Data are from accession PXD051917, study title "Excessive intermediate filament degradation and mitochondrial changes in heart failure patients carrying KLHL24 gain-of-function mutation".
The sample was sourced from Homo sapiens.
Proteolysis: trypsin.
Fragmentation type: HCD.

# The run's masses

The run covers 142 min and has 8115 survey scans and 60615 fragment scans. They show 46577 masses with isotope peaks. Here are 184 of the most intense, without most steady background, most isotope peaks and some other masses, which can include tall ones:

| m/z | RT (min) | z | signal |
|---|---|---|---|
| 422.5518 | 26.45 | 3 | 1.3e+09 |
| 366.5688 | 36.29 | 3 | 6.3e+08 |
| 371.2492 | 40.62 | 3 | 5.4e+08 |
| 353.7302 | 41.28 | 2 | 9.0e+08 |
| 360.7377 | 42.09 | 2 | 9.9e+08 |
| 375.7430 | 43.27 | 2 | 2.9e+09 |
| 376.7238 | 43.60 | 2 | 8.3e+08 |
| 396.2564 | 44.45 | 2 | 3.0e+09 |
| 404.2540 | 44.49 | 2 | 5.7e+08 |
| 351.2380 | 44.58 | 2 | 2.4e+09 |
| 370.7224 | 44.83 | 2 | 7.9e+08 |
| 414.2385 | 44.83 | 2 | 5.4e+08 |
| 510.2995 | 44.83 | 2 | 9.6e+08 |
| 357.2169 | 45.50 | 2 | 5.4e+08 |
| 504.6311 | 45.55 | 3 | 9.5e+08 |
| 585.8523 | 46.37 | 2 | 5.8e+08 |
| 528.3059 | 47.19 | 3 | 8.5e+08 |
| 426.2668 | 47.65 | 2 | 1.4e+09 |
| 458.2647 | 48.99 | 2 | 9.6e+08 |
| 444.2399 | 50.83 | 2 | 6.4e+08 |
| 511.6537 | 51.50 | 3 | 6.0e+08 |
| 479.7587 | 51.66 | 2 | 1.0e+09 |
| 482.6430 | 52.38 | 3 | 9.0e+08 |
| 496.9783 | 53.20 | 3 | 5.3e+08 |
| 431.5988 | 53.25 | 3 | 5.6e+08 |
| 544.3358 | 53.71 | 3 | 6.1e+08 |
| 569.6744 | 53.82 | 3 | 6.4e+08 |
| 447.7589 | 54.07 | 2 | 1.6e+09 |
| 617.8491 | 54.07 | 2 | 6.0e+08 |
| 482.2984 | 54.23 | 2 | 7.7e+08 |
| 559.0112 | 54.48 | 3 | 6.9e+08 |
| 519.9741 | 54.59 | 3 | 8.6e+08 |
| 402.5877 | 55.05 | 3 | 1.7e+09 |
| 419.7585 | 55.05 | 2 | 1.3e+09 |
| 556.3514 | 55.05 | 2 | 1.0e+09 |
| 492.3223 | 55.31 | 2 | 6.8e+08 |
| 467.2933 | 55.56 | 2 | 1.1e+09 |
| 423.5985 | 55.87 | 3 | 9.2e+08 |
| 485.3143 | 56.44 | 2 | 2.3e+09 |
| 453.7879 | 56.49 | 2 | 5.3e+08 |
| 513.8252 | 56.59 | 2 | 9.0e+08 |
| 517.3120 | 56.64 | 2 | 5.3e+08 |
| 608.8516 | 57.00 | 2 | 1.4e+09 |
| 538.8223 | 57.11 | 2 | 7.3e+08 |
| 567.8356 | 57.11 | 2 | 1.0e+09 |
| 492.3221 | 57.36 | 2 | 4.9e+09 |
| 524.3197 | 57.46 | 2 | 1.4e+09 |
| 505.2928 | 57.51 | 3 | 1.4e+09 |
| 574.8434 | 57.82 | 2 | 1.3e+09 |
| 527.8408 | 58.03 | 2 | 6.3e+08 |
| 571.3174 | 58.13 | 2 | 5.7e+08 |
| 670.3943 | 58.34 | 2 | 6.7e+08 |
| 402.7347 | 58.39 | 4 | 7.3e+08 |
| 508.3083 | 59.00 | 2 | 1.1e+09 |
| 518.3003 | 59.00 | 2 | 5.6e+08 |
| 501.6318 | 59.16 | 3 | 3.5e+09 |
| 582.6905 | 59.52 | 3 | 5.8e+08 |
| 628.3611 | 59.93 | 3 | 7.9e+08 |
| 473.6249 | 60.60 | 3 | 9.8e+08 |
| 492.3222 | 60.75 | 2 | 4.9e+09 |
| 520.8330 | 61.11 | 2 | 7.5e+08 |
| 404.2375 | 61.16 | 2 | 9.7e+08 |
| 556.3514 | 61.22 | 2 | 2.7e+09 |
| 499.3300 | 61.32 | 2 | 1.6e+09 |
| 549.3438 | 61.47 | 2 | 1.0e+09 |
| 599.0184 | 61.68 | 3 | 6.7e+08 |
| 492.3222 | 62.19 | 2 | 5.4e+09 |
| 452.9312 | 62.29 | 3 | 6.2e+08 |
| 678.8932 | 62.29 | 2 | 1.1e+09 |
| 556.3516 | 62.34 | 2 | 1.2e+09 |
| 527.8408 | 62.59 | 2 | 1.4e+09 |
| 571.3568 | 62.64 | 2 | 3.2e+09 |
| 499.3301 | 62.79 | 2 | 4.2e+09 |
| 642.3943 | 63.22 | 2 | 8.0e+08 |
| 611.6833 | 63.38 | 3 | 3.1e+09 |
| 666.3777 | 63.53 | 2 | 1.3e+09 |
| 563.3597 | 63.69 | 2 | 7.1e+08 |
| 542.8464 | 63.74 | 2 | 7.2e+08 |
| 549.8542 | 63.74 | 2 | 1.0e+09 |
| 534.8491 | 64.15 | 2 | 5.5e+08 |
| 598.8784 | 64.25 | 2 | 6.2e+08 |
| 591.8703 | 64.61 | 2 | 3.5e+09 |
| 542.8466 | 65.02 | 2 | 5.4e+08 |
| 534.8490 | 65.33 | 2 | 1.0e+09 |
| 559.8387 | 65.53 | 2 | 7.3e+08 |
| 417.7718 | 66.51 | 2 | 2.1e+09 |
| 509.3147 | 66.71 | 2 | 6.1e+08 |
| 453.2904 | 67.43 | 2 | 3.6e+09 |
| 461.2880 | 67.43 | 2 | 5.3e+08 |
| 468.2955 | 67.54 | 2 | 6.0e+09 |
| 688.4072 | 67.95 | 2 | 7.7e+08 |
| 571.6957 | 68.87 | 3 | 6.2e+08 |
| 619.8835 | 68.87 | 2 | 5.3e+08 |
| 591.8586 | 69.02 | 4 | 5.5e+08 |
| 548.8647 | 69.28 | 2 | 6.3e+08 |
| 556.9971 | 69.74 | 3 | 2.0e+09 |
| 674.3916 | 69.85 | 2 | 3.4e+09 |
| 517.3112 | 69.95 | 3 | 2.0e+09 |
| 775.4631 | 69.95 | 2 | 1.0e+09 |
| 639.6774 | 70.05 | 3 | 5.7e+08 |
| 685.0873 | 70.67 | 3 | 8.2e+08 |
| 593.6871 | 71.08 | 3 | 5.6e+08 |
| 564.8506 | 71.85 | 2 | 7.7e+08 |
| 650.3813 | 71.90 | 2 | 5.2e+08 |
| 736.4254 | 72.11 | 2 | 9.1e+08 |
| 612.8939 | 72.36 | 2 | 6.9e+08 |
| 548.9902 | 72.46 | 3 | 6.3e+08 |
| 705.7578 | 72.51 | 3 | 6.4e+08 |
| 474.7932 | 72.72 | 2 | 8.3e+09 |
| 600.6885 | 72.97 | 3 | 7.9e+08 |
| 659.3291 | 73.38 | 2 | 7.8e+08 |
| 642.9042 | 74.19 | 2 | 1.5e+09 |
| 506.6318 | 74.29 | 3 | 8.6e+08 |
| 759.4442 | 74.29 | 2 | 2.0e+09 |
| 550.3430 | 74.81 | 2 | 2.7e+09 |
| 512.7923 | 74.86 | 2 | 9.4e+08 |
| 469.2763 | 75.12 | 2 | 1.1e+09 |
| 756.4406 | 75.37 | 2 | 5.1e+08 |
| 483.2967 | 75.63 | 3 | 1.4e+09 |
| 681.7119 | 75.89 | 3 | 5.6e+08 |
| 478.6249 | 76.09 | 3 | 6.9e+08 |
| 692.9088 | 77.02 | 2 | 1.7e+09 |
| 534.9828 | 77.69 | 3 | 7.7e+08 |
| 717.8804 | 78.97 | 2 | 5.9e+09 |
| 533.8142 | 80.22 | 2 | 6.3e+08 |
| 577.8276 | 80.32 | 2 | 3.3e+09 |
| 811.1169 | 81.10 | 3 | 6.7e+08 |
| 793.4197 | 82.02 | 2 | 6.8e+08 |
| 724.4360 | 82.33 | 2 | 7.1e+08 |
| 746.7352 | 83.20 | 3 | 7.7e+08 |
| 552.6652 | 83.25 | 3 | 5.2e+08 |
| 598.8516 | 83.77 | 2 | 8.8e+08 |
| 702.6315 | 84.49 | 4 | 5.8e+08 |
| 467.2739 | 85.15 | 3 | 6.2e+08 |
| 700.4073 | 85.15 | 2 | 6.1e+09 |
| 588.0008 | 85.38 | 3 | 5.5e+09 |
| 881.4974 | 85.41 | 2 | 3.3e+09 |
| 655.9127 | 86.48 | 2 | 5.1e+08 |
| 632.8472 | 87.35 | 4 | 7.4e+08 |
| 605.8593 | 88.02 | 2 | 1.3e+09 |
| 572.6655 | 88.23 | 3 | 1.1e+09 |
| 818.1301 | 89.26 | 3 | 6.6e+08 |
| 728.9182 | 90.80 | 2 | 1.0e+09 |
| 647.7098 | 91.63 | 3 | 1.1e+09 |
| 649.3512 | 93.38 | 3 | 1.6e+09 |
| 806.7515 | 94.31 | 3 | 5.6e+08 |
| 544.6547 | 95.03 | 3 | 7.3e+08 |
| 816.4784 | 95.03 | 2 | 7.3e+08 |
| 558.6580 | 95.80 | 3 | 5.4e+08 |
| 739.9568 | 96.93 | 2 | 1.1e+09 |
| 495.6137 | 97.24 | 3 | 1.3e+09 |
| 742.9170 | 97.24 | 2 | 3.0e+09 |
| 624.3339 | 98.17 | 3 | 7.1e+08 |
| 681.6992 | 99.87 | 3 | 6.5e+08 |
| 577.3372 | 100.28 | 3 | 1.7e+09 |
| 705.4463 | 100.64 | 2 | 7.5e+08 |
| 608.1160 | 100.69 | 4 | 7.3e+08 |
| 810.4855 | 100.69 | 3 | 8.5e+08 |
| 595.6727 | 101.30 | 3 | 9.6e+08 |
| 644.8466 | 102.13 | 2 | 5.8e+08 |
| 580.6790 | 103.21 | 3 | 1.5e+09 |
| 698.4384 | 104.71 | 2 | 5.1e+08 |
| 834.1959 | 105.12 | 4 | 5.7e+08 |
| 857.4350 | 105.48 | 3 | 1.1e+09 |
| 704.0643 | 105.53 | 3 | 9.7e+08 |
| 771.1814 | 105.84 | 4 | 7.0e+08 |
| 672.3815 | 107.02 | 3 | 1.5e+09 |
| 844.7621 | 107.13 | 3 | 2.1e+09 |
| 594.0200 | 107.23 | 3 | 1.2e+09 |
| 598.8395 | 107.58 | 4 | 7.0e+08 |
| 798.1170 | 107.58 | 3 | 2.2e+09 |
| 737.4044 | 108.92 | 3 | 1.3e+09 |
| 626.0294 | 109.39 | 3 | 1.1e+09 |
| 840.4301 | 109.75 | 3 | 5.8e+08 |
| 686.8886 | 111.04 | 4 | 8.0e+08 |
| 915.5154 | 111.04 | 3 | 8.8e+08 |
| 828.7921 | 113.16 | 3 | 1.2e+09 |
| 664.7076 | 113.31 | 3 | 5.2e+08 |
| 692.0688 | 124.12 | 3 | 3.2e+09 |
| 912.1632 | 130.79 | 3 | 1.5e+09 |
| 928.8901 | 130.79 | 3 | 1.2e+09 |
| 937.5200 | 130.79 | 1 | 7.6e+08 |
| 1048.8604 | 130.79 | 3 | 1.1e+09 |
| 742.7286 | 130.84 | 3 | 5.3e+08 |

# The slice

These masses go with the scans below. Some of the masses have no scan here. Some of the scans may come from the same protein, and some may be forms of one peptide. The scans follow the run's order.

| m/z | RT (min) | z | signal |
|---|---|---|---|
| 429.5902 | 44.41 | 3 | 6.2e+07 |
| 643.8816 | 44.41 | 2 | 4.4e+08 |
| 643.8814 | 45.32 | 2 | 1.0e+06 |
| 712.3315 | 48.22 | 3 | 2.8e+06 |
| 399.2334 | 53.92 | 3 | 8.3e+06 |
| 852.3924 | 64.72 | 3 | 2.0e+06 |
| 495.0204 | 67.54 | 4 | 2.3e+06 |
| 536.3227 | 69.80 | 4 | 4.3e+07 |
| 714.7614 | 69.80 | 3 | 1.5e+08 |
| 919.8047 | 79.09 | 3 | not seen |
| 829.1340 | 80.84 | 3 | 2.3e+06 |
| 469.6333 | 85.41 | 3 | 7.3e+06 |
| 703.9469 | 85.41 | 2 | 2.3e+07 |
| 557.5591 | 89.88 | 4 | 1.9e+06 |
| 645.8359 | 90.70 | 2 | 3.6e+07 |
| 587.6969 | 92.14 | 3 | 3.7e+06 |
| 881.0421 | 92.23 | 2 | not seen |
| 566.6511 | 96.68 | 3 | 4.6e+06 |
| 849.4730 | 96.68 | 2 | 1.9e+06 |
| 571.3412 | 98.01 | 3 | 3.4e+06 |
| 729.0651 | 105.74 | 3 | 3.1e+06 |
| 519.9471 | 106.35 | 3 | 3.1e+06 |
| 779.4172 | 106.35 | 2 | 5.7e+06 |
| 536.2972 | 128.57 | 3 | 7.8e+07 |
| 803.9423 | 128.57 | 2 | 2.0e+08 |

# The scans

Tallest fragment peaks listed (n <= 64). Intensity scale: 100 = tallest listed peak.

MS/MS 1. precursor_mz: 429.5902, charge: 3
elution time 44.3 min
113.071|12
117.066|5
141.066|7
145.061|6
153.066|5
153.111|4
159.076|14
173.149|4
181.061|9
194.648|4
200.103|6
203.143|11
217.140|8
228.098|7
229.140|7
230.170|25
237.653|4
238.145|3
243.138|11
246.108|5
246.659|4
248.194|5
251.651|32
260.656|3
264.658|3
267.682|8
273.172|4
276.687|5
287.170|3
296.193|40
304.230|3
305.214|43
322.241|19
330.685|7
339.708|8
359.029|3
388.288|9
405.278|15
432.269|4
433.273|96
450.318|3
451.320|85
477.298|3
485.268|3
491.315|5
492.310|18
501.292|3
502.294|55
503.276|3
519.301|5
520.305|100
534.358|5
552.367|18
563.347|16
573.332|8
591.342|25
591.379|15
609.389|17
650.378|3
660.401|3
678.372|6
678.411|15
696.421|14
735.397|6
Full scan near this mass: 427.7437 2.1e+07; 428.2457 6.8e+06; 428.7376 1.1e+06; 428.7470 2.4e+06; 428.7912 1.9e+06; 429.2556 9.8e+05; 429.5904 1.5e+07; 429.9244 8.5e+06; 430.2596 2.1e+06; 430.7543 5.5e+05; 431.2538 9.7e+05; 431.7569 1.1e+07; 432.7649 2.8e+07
Fragment assignments: int SG-CO = 117.066, int SA-H2O = 141.066, int SG = 145.061, int SA = 159.076, int SAS-H2O = 228.098, int SAS = 246.108, y2-H2O^2 = 267.682, y2^2 = 276.687, y3-H2O^2 = 296.193, whole tag = 305.214, y4-H2O^2 = 339.708, a1 = 405.278, b1 = 433.273, y1 = 451.320, a2 = 492.310, b2-H2O = 502.294, b2-NH3 = 503.276, b2 = 520.305, y2-H2O = 534.358, y2 = 552.367, a3 = 563.347, b3-H2O = 573.332, b3 = 591.342, y3-H2O = 591.379, y3 = 609.389, a4 = 650.378, b4 = 678.372, y4-H2O = 678.411, y4 = 696.421, b5 = 735.397
Possible identities: {"[+304.2071]-QSASGTK[+304.2071]": 0.99}
Source protein: ATP-dependent 6-phosphofructokinase, platelet type (PFKP, Q01813) (or a close relative)

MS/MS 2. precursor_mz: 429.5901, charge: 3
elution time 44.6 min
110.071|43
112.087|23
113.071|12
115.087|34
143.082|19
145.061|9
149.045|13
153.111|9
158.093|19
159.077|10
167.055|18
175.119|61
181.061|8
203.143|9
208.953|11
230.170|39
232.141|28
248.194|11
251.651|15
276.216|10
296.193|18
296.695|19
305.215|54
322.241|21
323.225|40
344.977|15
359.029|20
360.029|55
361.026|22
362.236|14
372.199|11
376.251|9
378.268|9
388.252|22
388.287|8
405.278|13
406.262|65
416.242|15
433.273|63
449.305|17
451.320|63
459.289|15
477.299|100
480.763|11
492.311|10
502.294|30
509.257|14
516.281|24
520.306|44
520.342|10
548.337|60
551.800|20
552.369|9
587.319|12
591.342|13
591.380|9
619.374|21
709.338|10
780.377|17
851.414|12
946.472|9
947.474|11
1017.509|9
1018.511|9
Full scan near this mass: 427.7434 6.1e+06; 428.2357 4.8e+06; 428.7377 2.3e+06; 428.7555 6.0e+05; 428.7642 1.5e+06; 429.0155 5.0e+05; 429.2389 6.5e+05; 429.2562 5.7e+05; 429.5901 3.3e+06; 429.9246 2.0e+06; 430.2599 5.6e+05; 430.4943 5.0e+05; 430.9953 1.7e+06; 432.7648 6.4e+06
Same precursor as scan 1 and at about the same time. Recurring here: scan 1's b1, b2, b3, y1 and y2.
Fragment assignments: y3-H2O^2 = 296.193, whole tag = 305.215, a1 = 405.278, b1 = 433.273, y1 = 451.320, a2 = 492.311, b2-H2O = 502.294, b2 = 520.306, y2 = 552.369, b3 = 591.342, y3-H2O = 591.380
Possible identities: {"[+304.2071]-QSASGTK[+304.2071]": 0.95}
Source protein: ATP-dependent 6-phosphofructokinase, platelet type (PFKP, Q01813) (or a close relative)

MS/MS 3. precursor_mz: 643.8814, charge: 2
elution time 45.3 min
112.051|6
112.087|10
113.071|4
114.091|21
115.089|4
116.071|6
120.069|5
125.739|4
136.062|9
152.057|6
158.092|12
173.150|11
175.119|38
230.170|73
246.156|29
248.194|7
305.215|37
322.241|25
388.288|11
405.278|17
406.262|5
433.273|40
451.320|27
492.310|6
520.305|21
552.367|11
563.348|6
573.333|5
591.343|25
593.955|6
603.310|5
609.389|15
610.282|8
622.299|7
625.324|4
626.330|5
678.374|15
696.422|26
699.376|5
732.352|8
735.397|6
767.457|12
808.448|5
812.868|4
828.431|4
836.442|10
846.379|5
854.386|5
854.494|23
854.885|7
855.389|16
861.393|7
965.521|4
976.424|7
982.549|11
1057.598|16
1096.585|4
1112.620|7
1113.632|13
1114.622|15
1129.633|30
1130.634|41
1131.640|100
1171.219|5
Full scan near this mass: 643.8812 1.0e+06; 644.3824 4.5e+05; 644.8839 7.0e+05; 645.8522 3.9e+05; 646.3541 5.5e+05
The same neutral mass as scan 2, at another charge. Shared peaks include scan 2's b1, b2, b3, y1 and y2.
Fragment assignments: whole tag = 305.215, a1 = 405.278, b1 = 433.273, y1 = 451.320, a2 = 492.310, b2 = 520.305, y2 = 552.367, a3 = 563.348, b3-H2O = 573.333, b3 = 591.343, y3 = 609.389, b4 = 678.374, y4 = 696.422, b5 = 735.397, y5 = 767.457, a6 = 808.448, b6 = 836.442, y6 = 854.494
Possible identities: {"[+304.2071]-QSASGTK[+304.2071]": 0.99}
Source protein: ATP-dependent 6-phosphofructokinase, platelet type (PFKP, Q01813) (or a close relative)

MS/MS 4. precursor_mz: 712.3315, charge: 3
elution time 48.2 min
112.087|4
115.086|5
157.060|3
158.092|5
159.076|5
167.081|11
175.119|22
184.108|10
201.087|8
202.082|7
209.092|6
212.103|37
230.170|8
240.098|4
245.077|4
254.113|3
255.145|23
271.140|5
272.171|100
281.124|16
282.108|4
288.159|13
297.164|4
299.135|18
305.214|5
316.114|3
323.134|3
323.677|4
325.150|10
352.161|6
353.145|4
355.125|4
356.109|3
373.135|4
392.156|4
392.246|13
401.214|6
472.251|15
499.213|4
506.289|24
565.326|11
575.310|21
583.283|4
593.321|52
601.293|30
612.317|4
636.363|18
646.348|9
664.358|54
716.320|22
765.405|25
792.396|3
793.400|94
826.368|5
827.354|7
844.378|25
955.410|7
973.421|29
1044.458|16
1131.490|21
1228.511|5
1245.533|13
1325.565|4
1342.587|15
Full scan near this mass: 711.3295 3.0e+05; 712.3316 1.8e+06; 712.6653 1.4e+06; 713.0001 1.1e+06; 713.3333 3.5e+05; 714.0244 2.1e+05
Fragment assignments: immonium R-NH3 = 112.087, y1-NH3 = 158.092, int SA = 159.076, y1 = 175.119, int PN-CO = 184.108, int AE = 201.087, int NS = 202.082, int PN = 212.103, int DE = 245.077, y2-NH3 = 255.145, y2 = 272.171, int PNS-H2O = 281.124, int PNS = 299.135, whole tag = 305.214, int DEA = 316.114, int EQD-H2O = 355.125, int EQD = 373.135, b1 = 392.246, y3 = 401.214, y4 = 472.251, int PNSAE = 499.213, b2 = 506.289, a3 = 565.326, b3-H2O = 575.310, y5-H2O = 583.283, b3 = 593.321, y5 = 601.293, a4 = 636.363, b4-H2O = 646.348, b4 = 664.358, y6 = 716.320, a5 = 765.405, b5 = 793.400, y7-H2O = 826.368, y7-NH3 = 827.354, y7 = 844.378, y8-H2O = 955.410, y8 = 973.421, y9 = 1044.458, y10 = 1131.490, y11-NH3 = 1228.511, y11 = 1245.533, y12-NH3 = 1325.565, y12 = 1342.587
Possible identities: {"[+304.2071]-SNSAEPNSAEQDEAEPR": 0.99}
Source protein: Olfactomedin-like protein 2A (OLFML2A, Q68BL7)

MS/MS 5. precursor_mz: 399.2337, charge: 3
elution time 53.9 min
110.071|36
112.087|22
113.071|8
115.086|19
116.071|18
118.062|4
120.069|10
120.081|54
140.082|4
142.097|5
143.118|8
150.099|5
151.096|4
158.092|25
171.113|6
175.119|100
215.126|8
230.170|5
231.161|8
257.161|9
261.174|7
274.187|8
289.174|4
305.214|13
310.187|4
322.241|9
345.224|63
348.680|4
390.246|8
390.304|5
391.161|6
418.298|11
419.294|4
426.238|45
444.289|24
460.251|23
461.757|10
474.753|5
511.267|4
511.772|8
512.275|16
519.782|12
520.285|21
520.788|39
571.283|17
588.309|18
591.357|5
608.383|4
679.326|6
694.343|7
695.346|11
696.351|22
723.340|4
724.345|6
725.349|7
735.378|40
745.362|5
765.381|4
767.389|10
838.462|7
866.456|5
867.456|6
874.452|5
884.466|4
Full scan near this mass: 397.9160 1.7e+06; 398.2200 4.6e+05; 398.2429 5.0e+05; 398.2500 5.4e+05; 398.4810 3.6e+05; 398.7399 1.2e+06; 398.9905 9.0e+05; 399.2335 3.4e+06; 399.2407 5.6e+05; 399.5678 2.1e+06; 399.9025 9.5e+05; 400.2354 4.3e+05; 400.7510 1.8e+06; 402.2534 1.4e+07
Fragment assignments: immonium R-NH3 = 112.087, immonium F = 120.081, int AV-CO = 143.118, y1-NH3 = 158.092, int AV = 171.113, y1 = 175.119, b1^2 = 231.161, y2-NH3 = 257.161, y2 = 274.187, whole tag = 305.214, y3 = 345.224, int FQD = 391.161, b4^2 = 426.238, y4 = 460.251, b5^2 = 461.757, y5-NH3 = 571.283, y5 = 588.309, b2-NH3 = 591.357, b2 = 608.383, y6 = 735.378
Possible identities: {"[+304.2071]-RFQDAVR": 0.99}
Source protein: ATP-dependent 6-phosphofructokinase, platelet type (PFKP, Q01813)

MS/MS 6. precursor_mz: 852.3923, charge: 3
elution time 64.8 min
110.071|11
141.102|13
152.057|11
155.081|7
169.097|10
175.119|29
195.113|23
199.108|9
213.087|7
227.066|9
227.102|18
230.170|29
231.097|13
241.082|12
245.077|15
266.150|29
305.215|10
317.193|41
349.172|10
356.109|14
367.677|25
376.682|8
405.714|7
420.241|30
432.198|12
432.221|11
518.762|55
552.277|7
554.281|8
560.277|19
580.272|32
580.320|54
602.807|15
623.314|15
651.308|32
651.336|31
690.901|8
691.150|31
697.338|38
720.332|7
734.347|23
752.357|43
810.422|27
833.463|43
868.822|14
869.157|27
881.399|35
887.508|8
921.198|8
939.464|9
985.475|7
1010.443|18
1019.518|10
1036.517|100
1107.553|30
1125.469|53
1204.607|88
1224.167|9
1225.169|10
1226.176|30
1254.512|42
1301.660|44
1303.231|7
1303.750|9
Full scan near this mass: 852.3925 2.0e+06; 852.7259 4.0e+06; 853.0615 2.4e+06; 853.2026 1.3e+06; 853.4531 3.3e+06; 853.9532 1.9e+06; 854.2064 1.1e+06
Fragment assignments: immonium H = 110.071, int PA-CO = 141.102, int PA = 169.097, y1 = 175.119, int PP = 195.113, int EP-CO = 199.108, int TE-H2O = 213.087, int ED-H2O = 227.066, int EP = 227.102, int TE = 231.097, int ED = 245.077, int PPA = 266.150, whole tag = 305.215, y3 = 317.193, y6^2 = 349.172, y7^2 = 405.714, b1 = 420.241, y4 = 432.221, y9^2 = 518.762, a2 = 552.277, y10^2 = 554.281, y5 = 560.277, b2 = 580.272, y11^2 = 602.807, a3 = 623.314, b3 = 651.308, y12^2 = 651.336, y6 = 697.338, int PELHQD = 720.332, b4-H2O = 734.347, b4 = 752.357, y7 = 810.422, b5 = 881.399, y8 = 939.464, b6 = 1010.443, y9 = 1036.517, y10 = 1107.553, b7 = 1125.469, y11 = 1204.607, b8 = 1254.512, y12 = 1301.660
Possible identities: {"[+304.2071]-DC[+57.0215]ATEEDEPPAPELHQDAAR": 0.99}
Source protein: TBC1 domain family member 9B (TBC1D9B, Q66K14)

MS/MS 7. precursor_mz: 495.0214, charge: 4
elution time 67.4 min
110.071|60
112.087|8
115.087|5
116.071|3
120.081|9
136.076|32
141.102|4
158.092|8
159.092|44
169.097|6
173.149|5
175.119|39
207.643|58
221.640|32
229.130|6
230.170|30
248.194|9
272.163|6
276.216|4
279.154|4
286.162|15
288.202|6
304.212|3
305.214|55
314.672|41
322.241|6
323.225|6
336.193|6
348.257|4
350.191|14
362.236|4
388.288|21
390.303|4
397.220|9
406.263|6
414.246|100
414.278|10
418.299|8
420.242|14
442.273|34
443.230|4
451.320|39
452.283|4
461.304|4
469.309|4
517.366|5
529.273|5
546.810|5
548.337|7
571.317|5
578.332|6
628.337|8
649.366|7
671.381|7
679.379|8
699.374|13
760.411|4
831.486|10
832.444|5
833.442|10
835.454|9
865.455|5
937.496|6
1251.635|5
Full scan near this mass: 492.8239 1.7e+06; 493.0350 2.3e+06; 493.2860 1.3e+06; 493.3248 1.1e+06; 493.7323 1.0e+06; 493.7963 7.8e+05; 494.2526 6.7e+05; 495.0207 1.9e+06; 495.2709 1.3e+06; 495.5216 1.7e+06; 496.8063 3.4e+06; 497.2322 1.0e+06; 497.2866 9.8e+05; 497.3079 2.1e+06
Fragment assignments: immonium H = 110.071, immonium R-NH3 = 112.087, int PA-CO = 141.102, y1-NH3 = 158.092, immonium W = 159.092, int PA = 169.097, y1 = 175.119, b1^2 = 221.640, y2-NH3 = 229.130, b2^2 = 286.162, whole tag = 305.214, b3^2 = 314.672, b4^2 = 350.191, y4-NH3 = 397.220, y4 = 414.246, a1 = 414.278, b1 = 442.273, b5^2 = 443.230, y5 = 529.273, y7^2 = 546.810, int K[+304.2071]D = 548.337, b2 = 571.317, b3 = 628.337, a4 = 671.381, int MK[+304.2071]D = 679.379, b4 = 699.374, int WMK[+304.2071]D = 865.455
Possible identities: {"[+304.2071]-HEGAWMK[+304.2071]DPAAR": 0.99}
Source protein: Olfactomedin-like protein 2A (OLFML2A, Q68BL7)

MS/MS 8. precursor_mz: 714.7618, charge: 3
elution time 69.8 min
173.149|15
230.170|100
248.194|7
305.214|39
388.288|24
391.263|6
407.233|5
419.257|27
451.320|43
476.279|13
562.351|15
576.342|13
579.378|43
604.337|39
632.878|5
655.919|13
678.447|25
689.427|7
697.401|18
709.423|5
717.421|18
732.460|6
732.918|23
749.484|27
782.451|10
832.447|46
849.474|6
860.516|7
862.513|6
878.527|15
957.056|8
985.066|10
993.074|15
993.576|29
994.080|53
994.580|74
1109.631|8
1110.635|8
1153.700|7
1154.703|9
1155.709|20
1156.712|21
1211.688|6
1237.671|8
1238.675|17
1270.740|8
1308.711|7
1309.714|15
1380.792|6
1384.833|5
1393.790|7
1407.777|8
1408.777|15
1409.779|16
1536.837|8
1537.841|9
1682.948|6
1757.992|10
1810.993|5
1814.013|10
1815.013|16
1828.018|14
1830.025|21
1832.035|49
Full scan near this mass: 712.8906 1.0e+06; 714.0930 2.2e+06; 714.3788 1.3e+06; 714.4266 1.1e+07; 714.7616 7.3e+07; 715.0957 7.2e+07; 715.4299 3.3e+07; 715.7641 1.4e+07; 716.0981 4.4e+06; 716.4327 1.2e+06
Fragment assignments: whole tag = 305.214, a1 = 391.263, b1 = 419.257, y1 = 451.320, b2 = 476.279, y2-NH3 = 562.351, a3 = 576.342, y2 = 579.378, b3 = 604.337, b6^2 = 632.878, y6^2 = 655.919, y3 = 678.447, a4 = 689.427, b7^2 = 697.401, b4 = 717.421, y4-NH3 = 732.460, b8^2 = 732.918, y4 = 749.484, b9^2 = 782.451, b5 = 832.447, y5-H2O = 860.516, y10^2 = 862.513, y5 = 878.527, b7 = 1393.790
Possible identities: {"[+304.2071]-NGQIDK[+304.2071]EAVQK[+304.2071]": 0.99}
Source protein: ATP-dependent 6-phosphofructokinase, platelet type (PFKP, Q01813)

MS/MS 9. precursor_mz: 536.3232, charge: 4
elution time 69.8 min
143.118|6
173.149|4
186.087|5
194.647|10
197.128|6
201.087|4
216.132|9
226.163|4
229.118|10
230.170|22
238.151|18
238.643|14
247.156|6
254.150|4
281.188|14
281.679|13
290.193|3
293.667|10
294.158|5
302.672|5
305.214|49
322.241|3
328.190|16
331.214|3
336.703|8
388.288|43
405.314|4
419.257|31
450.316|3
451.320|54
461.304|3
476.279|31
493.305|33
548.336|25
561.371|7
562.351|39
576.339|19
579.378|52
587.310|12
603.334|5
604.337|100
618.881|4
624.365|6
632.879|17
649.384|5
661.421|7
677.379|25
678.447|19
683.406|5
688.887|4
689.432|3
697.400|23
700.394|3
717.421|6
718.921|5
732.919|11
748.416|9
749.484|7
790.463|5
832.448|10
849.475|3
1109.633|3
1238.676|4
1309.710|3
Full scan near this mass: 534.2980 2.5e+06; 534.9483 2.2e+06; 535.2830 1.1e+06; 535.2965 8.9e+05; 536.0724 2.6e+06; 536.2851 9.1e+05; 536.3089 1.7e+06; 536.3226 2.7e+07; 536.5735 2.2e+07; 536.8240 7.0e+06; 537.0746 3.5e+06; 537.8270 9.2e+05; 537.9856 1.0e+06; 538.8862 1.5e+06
Same neutral mass as scan 8, in a different charge state and at about the same time. Recurring here: scan 8's b5, b6^2, b7^2, b8^2, y1, y2, y3 and y4.
Fragment assignments: int GQ = 186.087, int EA = 201.087, y1^2 = 226.163, int ID = 229.118, y2-NH3^2 = 281.679, y2^2 = 290.193, whole tag = 305.214, y3-NH3^2 = 331.214, b1 = 419.257, y1 = 451.320, b2 = 476.279, int DK[+304.2071] = 548.336, y2-H2O = 561.371, y2-NH3 = 562.351, a3 = 576.339, y2 = 579.378, b3-NH3 = 587.310, b3 = 604.337, b6-NH3^2 = 624.365, b6^2 = 632.879, y3-NH3 = 661.421, int DK[+304.2071]E = 677.379, y3 = 678.447, b7-NH3^2 = 688.887, b7^2 = 697.400, b4-NH3 = 700.394, b4 = 717.421, b8^2 = 732.919, int DK[+304.2071]EA = 748.416, y4 = 749.484, int IDK[+304.2071]E = 790.463, b5 = 832.448
Possible identities: {"[+304.2071]-NGQIDK[+304.2071]EAVQK[+304.2071]": 0.99}
Source protein: ATP-dependent 6-phosphofructokinase, platelet type (PFKP, Q01813)

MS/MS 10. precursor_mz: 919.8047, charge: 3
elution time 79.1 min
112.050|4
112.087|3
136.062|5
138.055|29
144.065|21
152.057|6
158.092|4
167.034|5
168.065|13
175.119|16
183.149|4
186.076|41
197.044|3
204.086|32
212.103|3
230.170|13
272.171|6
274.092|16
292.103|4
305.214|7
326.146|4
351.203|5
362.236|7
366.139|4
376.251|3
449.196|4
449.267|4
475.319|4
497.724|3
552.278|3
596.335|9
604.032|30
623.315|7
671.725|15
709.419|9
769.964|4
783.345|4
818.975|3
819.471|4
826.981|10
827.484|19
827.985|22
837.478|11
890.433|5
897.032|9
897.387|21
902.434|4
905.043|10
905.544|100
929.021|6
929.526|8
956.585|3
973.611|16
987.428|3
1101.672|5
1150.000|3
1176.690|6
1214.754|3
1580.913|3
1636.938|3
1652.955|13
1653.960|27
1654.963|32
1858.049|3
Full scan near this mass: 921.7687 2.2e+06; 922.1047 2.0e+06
Fragment assignments: immonium R-NH3 = 112.087, HexNAc fragment oxonium = 138.055, HexNAc fragment oxonium = 144.065, y1-NH3 = 158.092, HexNAc-2H2O oxonium = 168.065, y1 = 175.119, HexNAc-H2O oxonium = 186.076, HexNAc oxonium = 204.086, y2 = 272.171, NeuAc-H2O oxonium = 274.092, NeuAc oxonium = 292.103, whole tag = 305.214, b1 = 362.236, HexHexNAc oxonium = 366.139, b2 = 449.267, b3 = 596.335, Y0^3 = 604.032, Y1^3 = 671.725, b4 = 709.419, b9^2 = 769.964, b5-H2O = 819.471, b5 = 837.478, Y0^2 = 905.544, y6-NH3 = 956.585, y6 = 973.611, y7 = 1101.672, y8 = 1214.754
Possible identities: {"[+304.2071]-GSFLQPTAK[+304.2071]PR + O-linked sugar of composition HexNAc1Hex1NeuAc2 (+947.323 Da) (site open)": 0.90}
Source protein: Olfactomedin-like protein 2A (OLFML2A, Q68BL7)

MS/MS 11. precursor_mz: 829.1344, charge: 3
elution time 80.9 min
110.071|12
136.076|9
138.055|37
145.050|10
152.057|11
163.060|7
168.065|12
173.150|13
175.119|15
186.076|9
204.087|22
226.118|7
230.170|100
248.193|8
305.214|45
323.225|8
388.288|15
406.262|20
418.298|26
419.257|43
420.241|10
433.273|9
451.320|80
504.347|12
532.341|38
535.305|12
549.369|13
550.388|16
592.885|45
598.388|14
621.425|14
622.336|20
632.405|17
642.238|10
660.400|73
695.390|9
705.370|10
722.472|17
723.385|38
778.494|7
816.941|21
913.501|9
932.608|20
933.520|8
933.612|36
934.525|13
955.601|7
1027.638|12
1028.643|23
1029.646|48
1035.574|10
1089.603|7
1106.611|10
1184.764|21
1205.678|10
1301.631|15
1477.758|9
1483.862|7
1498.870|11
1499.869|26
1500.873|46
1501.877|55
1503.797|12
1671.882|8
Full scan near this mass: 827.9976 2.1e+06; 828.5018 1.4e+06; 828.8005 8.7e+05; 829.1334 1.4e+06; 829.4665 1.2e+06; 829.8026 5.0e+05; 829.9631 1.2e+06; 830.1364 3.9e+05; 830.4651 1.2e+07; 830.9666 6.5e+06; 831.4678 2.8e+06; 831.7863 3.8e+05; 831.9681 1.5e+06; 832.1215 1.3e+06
Fragment assignments: whole tag = 305.214, b1 = 419.257, y1 = 451.320, a2 = 504.347, b2 = 532.341, y5^2 = 592.885, y2 = 598.388, a3 = 632.405, int PQGDED = 642.238, b3 = 660.400, y11^2 = 913.501, y5 = 1184.764, b9 = 1301.631
Possible identities: {"[+304.2071]-NLQPQGDEDPGK[+304.2071]FK[+304.2071]": 0.90}
Source protein: TBC1 domain family member 9B (TBC1D9B, Q66K14)

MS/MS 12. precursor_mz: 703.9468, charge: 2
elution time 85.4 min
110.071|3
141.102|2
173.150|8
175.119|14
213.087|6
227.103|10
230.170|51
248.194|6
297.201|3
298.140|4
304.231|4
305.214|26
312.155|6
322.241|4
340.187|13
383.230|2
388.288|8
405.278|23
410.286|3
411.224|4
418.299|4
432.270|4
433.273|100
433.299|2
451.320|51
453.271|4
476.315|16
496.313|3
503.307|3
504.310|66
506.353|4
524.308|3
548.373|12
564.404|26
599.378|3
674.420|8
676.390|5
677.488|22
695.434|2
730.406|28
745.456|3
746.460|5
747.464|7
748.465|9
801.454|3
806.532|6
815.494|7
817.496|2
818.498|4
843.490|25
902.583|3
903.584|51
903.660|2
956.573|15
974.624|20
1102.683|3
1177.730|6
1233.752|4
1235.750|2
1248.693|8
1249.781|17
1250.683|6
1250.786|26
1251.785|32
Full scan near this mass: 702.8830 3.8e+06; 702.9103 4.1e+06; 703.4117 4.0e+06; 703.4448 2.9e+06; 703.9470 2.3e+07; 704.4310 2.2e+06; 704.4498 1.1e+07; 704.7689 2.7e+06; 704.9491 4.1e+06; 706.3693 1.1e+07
Fragment assignments: int PE = 227.103, int APE = 298.140, whole tag = 305.214, int PEL = 340.187, a1 = 405.278, int APEL = 411.224, b1 = 433.273, y1 = 451.320, int PELL = 453.271, a2 = 476.315, b2 = 504.310, y2 = 564.404, y3 = 677.488, parent-NH3^2 = 695.434, b4 = 730.406, y4 = 806.532, a5 = 815.494, b5 = 843.490, y5 = 903.584, b6 = 956.573, y6 = 974.624
Possible identities: {"[+304.2071]-QAPELLK[+304.2071]": 0.99}
Source protein: Olfactomedin-like protein 2A (OLFML2A, Q68BL7)

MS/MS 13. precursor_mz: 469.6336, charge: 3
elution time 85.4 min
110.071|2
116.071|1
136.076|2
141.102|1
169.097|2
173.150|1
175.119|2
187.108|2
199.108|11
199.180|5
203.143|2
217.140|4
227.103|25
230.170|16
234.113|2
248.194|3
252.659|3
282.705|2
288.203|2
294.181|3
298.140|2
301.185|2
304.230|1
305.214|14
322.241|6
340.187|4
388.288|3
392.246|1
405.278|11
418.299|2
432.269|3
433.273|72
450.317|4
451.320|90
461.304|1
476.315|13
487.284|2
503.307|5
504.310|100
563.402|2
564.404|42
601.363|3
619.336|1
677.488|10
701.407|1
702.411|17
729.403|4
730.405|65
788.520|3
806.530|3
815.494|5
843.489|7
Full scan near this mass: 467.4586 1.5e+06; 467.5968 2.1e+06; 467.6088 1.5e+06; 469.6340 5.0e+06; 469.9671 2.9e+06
The same neutral mass as scan 12, at another charge and at about the same time. Recurring here: scan 12's b1, b2, b4, b5, y1, y2, y3 and y4.
Fragment assignments: int AP-CO = 141.102, int AP = 169.097, int PE-CO = 199.108, int PE = 227.103, y2^2 = 282.705, int APE = 298.140, whole tag = 305.214, int PEL = 340.187, a1 = 405.278, b1 = 433.273, y1 = 451.320, a2 = 476.315, b2-NH3 = 487.284, b2 = 504.310, y2 = 564.404, b3 = 601.363, y3 = 677.488, a4 = 702.411, b4 = 730.405, y4-H2O = 788.520, y4 = 806.530, a5 = 815.494, b5 = 843.489
Possible identities: {"[+304.2071]-QAPELLK[+304.2071]": 0.99}
Source protein: Olfactomedin-like protein 2A (OLFML2A, Q68BL7)

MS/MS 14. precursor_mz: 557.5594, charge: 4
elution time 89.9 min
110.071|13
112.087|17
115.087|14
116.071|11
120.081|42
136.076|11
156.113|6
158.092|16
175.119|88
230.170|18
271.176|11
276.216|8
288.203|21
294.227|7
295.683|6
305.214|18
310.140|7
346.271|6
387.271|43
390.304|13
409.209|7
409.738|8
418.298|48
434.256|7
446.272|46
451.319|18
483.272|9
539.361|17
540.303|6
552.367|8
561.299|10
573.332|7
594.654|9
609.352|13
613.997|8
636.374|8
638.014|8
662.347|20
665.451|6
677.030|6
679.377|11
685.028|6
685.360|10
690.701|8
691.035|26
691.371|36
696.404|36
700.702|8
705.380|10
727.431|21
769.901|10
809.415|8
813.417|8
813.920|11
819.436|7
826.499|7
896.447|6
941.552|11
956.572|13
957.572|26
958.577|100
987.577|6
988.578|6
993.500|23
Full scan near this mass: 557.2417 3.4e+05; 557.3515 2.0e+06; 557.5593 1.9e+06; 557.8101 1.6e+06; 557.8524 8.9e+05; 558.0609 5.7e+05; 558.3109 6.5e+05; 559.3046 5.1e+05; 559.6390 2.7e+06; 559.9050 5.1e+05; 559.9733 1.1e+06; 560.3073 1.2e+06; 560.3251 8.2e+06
Fragment assignments: immonium R-NH3 = 112.087, immonium F = 120.081, y1-NH3 = 158.092, y1 = 175.119, y2-NH3 = 271.176, y2 = 288.203, b2^2 = 295.683, whole tag = 305.214, b4^2 = 409.738, b1 = 434.256, y4 = 446.272, b5^2 = 483.272, y5 = 561.299, b2-NH3 = 573.332, b12^3 = 594.654, b7-NH3^2 = 609.352, y6 = 662.347, y12^2 = 705.380, y13^2 = 769.901, y7 = 809.415, y14^2 = 819.436, y8 = 896.447, y9 = 993.500
Possible identities: {"[+304.2071]-ERVEFLRPSFTDGTIR": 0.99}
Source protein: Nectin-1 (NECTIN1, Q15223)

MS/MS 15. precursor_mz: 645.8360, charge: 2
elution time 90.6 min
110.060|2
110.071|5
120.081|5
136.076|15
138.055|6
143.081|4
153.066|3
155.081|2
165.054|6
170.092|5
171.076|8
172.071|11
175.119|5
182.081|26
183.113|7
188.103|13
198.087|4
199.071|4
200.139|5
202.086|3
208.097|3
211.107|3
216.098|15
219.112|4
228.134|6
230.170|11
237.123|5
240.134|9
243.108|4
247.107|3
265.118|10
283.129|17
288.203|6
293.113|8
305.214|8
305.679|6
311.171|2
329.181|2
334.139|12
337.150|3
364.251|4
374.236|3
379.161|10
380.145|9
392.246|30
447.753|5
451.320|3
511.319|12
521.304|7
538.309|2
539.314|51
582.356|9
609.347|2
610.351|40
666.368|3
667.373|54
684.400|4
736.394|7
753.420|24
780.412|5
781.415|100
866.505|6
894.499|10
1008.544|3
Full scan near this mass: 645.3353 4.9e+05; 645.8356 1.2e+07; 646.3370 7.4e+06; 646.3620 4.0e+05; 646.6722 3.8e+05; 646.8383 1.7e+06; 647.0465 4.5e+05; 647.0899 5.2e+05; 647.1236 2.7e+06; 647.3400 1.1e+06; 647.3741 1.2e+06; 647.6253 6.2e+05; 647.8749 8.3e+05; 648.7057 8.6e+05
Fragment assignments: immonium F = 120.081, immonium Y = 136.076, int GN = 172.071, y1 = 182.081, int NT-CO = 188.103, int NT-H2O = 198.087, int NL-CO = 200.139, int NT = 216.098, int FA = 219.112, int NL = 228.134, int AGN = 243.108, y2-H2O = 265.118, y2 = 283.129, whole tag = 305.214, int LNT-H2O = 311.171, int LNT = 329.181, a1 = 364.251, y3-H2O = 379.161, y3-NH3 = 380.145, b1 = 392.246, a2 = 511.319, b2-H2O = 521.304, b2 = 539.314, a3 = 582.356, b3 = 610.351, b4 = 667.373, a5 = 753.420, b5 = 781.415, a6 = 866.505, b6 = 894.499, b7 = 1008.544
Possible identities: {"[+304.2071]-SFAGNLNTY": 0.99}
Source protein: ATP-dependent 6-phosphofructokinase, platelet type (PFKP, Q01813)

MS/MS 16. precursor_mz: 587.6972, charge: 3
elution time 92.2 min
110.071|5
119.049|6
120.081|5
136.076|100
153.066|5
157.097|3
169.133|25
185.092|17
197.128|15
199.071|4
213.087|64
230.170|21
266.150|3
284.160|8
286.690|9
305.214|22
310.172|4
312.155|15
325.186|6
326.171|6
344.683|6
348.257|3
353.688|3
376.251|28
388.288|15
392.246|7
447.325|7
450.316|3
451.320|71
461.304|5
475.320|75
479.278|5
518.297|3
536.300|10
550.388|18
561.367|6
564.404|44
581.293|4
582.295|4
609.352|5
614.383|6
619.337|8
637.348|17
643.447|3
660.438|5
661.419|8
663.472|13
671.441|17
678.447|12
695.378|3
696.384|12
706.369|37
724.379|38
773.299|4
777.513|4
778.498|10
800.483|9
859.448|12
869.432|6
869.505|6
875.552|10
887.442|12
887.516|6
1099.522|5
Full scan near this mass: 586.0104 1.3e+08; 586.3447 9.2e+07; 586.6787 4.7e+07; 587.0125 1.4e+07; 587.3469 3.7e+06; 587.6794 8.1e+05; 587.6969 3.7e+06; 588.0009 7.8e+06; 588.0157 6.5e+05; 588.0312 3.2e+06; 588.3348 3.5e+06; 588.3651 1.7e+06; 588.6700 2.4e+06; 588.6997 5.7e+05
Fragment assignments: int SPV-H2O = 266.150, int SPV = 284.160, whole tag = 305.214, int PVQ = 325.186, int PVE = 326.171, a1 = 348.257, b1 = 376.251, a2 = 447.325, b2 = 475.320, y2 = 550.388, a4 = 643.447, y3-H2O = 660.438, y3-NH3 = 661.419, b4 = 671.441, y3 = 678.447, y4 = 777.513, b5 = 800.483, b6-H2O = 869.505, b6 = 887.516
Possible identities: {"[+304.2071]-AVPVESPVQK[+304.2071]V": 0.99}
Source protein: Adenosine 3'-phospho 5'-phosphosulfate transporter 1 (SLC35B2, Q8TB61)
Probably co-isolated: [+304.2071]-SSGTSYPDVLK[+304.2071] [z=3] - y1 = 451.320, b2 = 479.278, b3 = 536.300, y2 = 564.404, b4 = 637.348, y3 = 663.472, b5 = 724.379, y4 = 778.498, y5 = 875.552, b6 = 887.442, b8 = 1099.522

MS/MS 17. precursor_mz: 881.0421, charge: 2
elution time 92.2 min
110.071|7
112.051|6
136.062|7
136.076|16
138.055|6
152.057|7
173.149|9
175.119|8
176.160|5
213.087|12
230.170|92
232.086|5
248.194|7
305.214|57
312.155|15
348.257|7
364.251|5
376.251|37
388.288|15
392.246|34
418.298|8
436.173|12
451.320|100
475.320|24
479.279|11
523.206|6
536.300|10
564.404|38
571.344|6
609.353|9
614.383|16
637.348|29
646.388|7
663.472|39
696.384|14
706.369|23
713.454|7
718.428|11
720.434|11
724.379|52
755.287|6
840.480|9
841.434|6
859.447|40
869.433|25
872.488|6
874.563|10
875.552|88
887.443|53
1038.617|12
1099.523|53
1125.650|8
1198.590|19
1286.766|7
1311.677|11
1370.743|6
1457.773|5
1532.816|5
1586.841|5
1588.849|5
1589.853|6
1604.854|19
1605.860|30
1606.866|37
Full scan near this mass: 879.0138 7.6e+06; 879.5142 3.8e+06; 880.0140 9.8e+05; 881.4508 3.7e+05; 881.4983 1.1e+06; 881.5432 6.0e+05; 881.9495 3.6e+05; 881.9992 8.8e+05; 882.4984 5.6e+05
Fragment assignments: whole tag = 305.214, a1 = 348.257, b1 = 376.251, b2 = 475.320, y5 = 874.563, y9 = 1286.766
Possible identities: {"[+304.2071]-AVPVESPVQK[+304.2071]V": 0.55}
Source protein: Adenosine 3'-phospho 5'-phosphosulfate transporter 1 (SLC35B2, Q8TB61), if the peptide is right
Probably co-isolated: [+304.2071]-SSGTSYPDVLK[+304.2071] [z=2] - y1 = 451.320, b2 = 479.279, b3 = 536.300, y2 = 564.404, b4 = 637.348, y3 = 663.472, b5 = 724.379, y5 = 875.552, b6 = 887.443, y6 = 1038.617, b8 = 1099.523, y7 = 1125.650, b9 = 1198.590, b10 = 1311.677, y10 = 1370.743

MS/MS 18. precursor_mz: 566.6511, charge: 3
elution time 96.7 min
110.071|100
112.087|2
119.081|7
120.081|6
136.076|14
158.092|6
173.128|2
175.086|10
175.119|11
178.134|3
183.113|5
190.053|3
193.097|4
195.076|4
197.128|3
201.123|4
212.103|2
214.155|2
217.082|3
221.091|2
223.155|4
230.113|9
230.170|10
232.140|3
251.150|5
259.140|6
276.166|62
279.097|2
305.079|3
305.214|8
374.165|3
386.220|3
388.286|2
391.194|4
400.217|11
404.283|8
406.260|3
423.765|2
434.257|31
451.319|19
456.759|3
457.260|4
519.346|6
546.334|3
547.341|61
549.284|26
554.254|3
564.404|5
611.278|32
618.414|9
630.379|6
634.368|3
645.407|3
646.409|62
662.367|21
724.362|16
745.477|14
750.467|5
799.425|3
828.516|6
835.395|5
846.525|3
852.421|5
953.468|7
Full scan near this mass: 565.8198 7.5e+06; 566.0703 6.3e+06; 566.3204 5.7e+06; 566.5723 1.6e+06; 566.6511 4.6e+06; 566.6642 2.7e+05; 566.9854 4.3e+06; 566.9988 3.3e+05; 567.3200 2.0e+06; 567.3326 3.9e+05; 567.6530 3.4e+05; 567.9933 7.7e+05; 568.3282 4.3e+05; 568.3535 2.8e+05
Fragment assignments: immonium R-NH3 = 112.087, immonium Y = 136.076, y1-NH3 = 158.092, int VT-CO = 173.128, y1 = 175.119, int VT-H2O = 183.113, int GY-CO = 193.097, int VT = 201.123, int TQ-H2O = 212.103, int DT = 217.082, int GY = 221.091, int TQ = 230.113, y2-NH3 = 259.140, y2 = 276.166, int YD = 279.097, whole tag = 305.214, y3-NH3 = 374.165, y3 = 391.194, int TQLG = 400.217, a1 = 406.260, b1 = 434.257, a2 = 519.346, b2 = 547.341, y4 = 554.254, y5 = 611.278, a3 = 618.414, b3 = 646.409, y6 = 724.362, b4 = 745.477, b5-H2O = 828.516, y7-NH3 = 835.395, b5 = 846.525, y7 = 852.421, y8 = 953.468
Possible identities: {"[+304.2071]-ELVVTQLGYDTR": 0.99}
Source protein: ATP-dependent 6-phosphofructokinase, platelet type (PFKP, Q01813)

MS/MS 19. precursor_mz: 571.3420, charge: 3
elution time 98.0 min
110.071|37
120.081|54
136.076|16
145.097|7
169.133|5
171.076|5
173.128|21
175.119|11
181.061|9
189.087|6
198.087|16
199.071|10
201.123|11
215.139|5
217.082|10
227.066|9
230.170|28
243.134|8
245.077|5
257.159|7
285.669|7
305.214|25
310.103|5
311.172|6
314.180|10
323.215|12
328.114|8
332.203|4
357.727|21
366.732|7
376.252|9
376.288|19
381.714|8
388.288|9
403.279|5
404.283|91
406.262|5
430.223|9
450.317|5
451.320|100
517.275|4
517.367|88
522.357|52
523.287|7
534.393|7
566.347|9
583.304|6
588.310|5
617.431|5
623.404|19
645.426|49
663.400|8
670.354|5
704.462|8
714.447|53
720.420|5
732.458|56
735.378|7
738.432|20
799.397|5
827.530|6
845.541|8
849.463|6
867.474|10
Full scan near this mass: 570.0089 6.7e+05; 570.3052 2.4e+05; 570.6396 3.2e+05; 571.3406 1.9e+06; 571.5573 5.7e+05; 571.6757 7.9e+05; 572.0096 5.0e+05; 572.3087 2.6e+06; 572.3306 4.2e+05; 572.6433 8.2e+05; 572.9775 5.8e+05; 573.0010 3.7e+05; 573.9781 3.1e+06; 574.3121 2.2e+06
Fragment assignments: int SL-CO = 173.128, int DT-CO = 189.087, int DT-H2O = 199.071, int SL = 201.123, int LE-CO = 215.139, int DT = 217.082, int ED-H2O = 227.066, int LE = 243.134, int ED = 245.077, whole tag = 305.214, a1 = 376.288, b1 = 404.283, y1 = 451.320, b2 = 517.367, y2 = 522.357, a3 = 617.431, y3 = 623.404, b3 = 645.426, a4 = 704.462, b4-H2O = 714.447, y4-H2O = 720.420, b4 = 732.458, y4 = 738.432, b5-H2O = 827.530, b5 = 845.541, y5-H2O = 849.463, y5 = 867.474
Possible identities: {"[+304.2071]-VIQSLEDTAK[+304.2071]": 0.99}
Source protein: TBC1 domain family member 9B (TBC1D9B, Q66K14)

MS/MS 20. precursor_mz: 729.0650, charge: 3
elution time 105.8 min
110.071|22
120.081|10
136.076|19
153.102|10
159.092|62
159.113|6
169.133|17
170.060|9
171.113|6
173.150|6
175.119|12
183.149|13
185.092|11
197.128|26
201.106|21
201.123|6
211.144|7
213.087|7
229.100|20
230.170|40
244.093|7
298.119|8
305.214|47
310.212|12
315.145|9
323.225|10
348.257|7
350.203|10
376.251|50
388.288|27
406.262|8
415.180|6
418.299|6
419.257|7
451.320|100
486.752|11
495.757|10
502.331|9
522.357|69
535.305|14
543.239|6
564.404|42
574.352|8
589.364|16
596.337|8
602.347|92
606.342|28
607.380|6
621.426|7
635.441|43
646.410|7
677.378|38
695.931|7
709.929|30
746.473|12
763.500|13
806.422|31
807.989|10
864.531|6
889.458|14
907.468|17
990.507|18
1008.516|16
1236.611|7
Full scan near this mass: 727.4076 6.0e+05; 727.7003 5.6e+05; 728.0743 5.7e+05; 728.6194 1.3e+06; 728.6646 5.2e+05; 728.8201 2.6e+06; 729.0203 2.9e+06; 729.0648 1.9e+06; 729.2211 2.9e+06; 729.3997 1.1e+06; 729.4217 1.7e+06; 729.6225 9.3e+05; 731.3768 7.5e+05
Fragment assignments: immonium W = 159.092, whole tag = 305.214, b1 = 406.262, int PMW = 415.180, y1 = 451.320, b2 = 535.305, int PMWQ = 543.239, y2 = 564.404, b3 = 606.342, y3 = 635.441, b4 = 677.378, y4-NH3 = 746.473, y4 = 763.500, b5 = 806.422, b6-H2O = 889.458, b6 = 907.468, b7-H2O = 990.507, b7 = 1008.516, b9 = 1236.611
Possible identities: {"[+304.2071]-TEAAETTPMWQALK[+304.2071]": 0.99}
Source protein: Adenosine 3'-phospho 5'-phosphosulfate transporter 1 (SLC35B2, Q8TB61)

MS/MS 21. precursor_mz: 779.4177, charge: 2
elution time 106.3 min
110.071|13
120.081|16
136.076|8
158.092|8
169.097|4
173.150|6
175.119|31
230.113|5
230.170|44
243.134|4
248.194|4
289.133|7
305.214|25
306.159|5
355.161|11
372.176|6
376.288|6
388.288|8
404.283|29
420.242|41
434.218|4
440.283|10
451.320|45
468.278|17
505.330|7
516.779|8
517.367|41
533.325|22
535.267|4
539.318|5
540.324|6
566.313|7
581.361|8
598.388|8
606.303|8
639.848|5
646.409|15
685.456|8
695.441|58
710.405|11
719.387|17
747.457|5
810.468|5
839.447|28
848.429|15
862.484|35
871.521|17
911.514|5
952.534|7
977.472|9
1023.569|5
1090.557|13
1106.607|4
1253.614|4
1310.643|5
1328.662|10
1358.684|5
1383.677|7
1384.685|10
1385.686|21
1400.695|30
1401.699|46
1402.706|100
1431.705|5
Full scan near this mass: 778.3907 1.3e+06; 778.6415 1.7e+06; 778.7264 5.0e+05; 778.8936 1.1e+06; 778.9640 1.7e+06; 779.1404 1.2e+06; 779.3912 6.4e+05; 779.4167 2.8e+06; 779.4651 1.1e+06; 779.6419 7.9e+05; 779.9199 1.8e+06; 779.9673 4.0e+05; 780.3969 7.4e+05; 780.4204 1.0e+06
Fragment assignments: immonium Y = 136.076, y1-NH3 = 158.092, y1 = 175.119, y2-NH3 = 289.133, whole tag = 305.214, y2 = 306.159, int LEE = 372.176, y3 = 434.218, a1 = 440.283, b1 = 468.278, y4 = 535.267, b2 = 581.361, y5 = 606.303, b3 = 710.405, y6 = 719.387, b4 = 839.447, y7 = 848.429, b5 = 952.534, y8 = 977.472, b6 = 1023.569, y9 = 1090.557, b7-H2O = 1106.607
Possible identities: {"[+304.2071]-YLEEIATQMR": 0.99}
Source protein: ATP-dependent 6-phosphofructokinase, platelet type (PFKP, Q01813)
Probably co-isolated: [+304.2071]-DIITDPFK[+304.2071] [z=2] - y1 = 451.320, b2 = 533.325, y2 = 598.388, b3 = 646.409, y3 = 695.441, b4 = 747.457, y4 = 810.468, b5 = 862.484, y5 = 911.514

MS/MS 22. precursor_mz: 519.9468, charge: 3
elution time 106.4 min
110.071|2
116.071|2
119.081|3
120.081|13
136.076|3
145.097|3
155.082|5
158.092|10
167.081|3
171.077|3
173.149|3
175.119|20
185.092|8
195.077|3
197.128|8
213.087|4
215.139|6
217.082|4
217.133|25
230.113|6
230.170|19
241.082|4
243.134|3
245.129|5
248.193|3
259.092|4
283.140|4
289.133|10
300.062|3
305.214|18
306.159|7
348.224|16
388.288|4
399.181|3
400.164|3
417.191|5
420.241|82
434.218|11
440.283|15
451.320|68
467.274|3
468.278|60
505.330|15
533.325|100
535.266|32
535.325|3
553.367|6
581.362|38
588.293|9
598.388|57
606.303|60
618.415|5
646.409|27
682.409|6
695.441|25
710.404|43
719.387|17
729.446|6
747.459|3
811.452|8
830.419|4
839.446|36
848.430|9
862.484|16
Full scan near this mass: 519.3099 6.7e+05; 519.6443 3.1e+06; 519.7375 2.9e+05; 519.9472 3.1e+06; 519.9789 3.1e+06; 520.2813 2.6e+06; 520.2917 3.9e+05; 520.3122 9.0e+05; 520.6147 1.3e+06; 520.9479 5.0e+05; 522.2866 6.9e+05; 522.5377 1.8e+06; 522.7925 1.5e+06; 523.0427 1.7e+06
The same neutral mass as scan 21, in a different charge state and at about the same time. The peaks in common include scan 21's b4, y1, y2, y3, y4, y5, y6 and y7.
Fragment assignments: immonium Y = 136.076, y1-NH3 = 158.092, y1 = 175.119, y2-NH3 = 289.133, whole tag = 305.214, y2 = 306.159, y3-NH3 = 417.191, y3 = 434.218, a1 = 440.283, b1 = 468.278, y4 = 535.266, a2 = 553.367, b2 = 581.362, y5-H2O = 588.293, y5 = 606.303, a3 = 682.409, b3 = 710.404, y6 = 719.387, a4 = 811.452, y7-H2O = 830.419, b4 = 839.446, y7 = 848.430
Possible identities: {"[+304.2071]-YLEEIATQMR": 0.99}
Source protein: ATP-dependent 6-phosphofructokinase, platelet type (PFKP, Q01813)
Probably co-isolated: [+304.2071]-DIITDPFK[+304.2071] [z=3] - y1 = 451.320, b2 = 533.325, y2 = 598.388, b3 = 646.409, y3 = 695.441, b4 = 747.459, b5 = 862.484

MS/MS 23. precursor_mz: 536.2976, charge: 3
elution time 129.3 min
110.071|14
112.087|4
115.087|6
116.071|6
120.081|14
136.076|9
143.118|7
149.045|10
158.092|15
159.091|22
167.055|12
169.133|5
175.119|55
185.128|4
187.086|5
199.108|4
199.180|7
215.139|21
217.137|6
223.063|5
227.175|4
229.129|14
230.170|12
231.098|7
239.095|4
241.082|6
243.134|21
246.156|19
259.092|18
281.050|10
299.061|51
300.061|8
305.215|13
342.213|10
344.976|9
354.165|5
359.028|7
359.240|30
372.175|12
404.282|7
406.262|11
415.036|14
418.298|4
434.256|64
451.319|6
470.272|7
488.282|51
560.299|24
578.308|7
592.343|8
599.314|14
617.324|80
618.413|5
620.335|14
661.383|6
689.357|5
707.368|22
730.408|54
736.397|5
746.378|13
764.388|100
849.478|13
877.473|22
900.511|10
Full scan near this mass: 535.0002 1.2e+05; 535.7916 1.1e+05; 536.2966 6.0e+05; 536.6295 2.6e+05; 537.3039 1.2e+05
Fragment assignments: immonium R-NH3 = 112.087, y1-NH3 = 158.092, immonium W = 159.091, y1 = 175.119, int LA = 185.128, int LL-CO = 199.180, int LE-CO = 215.139, int LL = 227.175, y2-NH3 = 229.129, int EE-CO = 231.098, int EE-H2O = 241.082, int LE = 243.134, y2 = 246.156, int EE = 259.092, whole tag = 305.215, y3-NH3 = 342.213, int LEE-H2O = 354.165, y3 = 359.240, int LEE = 372.175, a1 = 406.262, b1 = 434.256, y4-H2O = 470.272, y4 = 488.282, y10-H2O^2 = 578.308, a2 = 592.343, y5-H2O = 599.314, y5 = 617.324, b2 = 620.335, b3-H2O = 689.357, b3 = 707.368, y6 = 730.408, a4 = 736.397, b4-H2O = 746.378, b4 = 764.388, a5 = 849.478, b5 = 877.473, y8 = 900.511
Possible identities: {"[+304.2071]-EWSGLLEELAR": 0.99}
Source protein: ATP-dependent 6-phosphofructokinase, platelet type (PFKP, Q01813)

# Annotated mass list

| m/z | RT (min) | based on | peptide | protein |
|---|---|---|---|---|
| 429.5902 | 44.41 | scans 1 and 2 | [+304.2071]-QSASGTK[+304.2071] | PFKP (or a close relative) |
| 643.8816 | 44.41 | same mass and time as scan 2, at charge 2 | [+304.2071]-QSASGTK[+304.2071] | PFKP (or a close relative) |
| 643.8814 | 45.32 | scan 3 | [+304.2071]-QSASGTK[+304.2071] | PFKP (or a close relative) |
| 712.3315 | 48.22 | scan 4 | [+304.2071]-SNSAEPNSAEQDEAEPR | OLFML2A |
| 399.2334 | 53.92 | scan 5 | [+304.2071]-RFQDAVR | PFKP |
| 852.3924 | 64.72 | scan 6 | [+304.2071]-DC[+57.0215]ATEEDEPPAPELHQDAAR | TBC1D9B |
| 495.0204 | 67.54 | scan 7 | [+304.2071]-HEGAWMK[+304.2071]DPAAR | OLFML2A |
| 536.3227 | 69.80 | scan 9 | [+304.2071]-NGQIDK[+304.2071]EAVQK[+304.2071] | PFKP |
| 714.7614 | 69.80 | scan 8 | [+304.2071]-NGQIDK[+304.2071]EAVQK[+304.2071] | PFKP |
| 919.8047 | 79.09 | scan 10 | [+304.2071]-GSFLQPTAK[+304.2071]PR with O-linked sugar of composition HexNAc1Hex1NeuAc2 (+947.323 Da) (unlocalised) | OLFML2A |
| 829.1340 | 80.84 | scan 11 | [+304.2071]-NLQPQGDEDPGK[+304.2071]FK[+304.2071] | TBC1D9B |
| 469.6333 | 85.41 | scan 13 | [+304.2071]-QAPELLK[+304.2071] | OLFML2A |
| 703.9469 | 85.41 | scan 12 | [+304.2071]-QAPELLK[+304.2071] | OLFML2A |
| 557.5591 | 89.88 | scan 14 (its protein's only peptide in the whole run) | [+304.2071]-ERVEFLRPSFTDGTIR | NECTIN1 (rests on one peptide) |
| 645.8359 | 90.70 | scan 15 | [+304.2071]-SFAGNLNTY | PFKP |
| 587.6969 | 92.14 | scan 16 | [+304.2071]-AVPVESPVQK[+304.2071]V | SLC35B2 |
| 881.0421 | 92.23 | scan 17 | [+304.2071]-AVPVESPVQK[+304.2071]V (uncertain) | SLC35B2, if the peptide is right |
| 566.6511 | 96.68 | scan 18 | [+304.2071]-ELVVTQLGYDTR | PFKP |
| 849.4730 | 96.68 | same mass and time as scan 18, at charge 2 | [+304.2071]-ELVVTQLGYDTR | PFKP |
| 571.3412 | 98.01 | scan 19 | [+304.2071]-VIQSLEDTAK[+304.2071] | TBC1D9B |
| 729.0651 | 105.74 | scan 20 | [+304.2071]-TEAAETTPMWQALK[+304.2071] | SLC35B2 |
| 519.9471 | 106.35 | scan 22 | [+304.2071]-YLEEIATQMR | PFKP |
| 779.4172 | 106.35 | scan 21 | [+304.2071]-YLEEIATQMR | PFKP |
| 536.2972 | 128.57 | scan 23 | [+304.2071]-EWSGLLEELAR | PFKP |
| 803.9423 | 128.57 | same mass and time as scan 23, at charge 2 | [+304.2071]-EWSGLLEELAR | PFKP |

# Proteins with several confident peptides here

- Scans 1, 2, 3, 5, 8, 9, 15, 18, 21, 22 and 23: 7 peptides of ATP-dependent 6-phosphofructokinase, platelet type (PFKP, Q01813). These scans cover residues 140-161, 290-301, 375-381, 386-394, 487-496 and 568-574 of its 784 residues. 1 of the peptides could also come from a close relative.
- Scans 4, 7, 10, 12 and 13: 4 peptides of Olfactomedin-like protein 2A (OLFML2A, Q68BL7). These scans cover residues 112-118, 269-279, 327-343 and 414-425 of its 652 residues.
- Scans 6, 11 and 19: 3 peptides of TBC1 domain family member 9B (TBC1D9B, Q66K14). These scans cover residues 125-138, 793-802 and 1078-1097 of its 1250 residues.
- Scans 16 and 20: 2 peptides of Adenosine 3'-phospho 5'-phosphosulfate transporter 1 (SLC35B2, Q8TB61). These scans cover residues 98-111 and 422-432 of its 432 residues. Scan 17 may belong here too.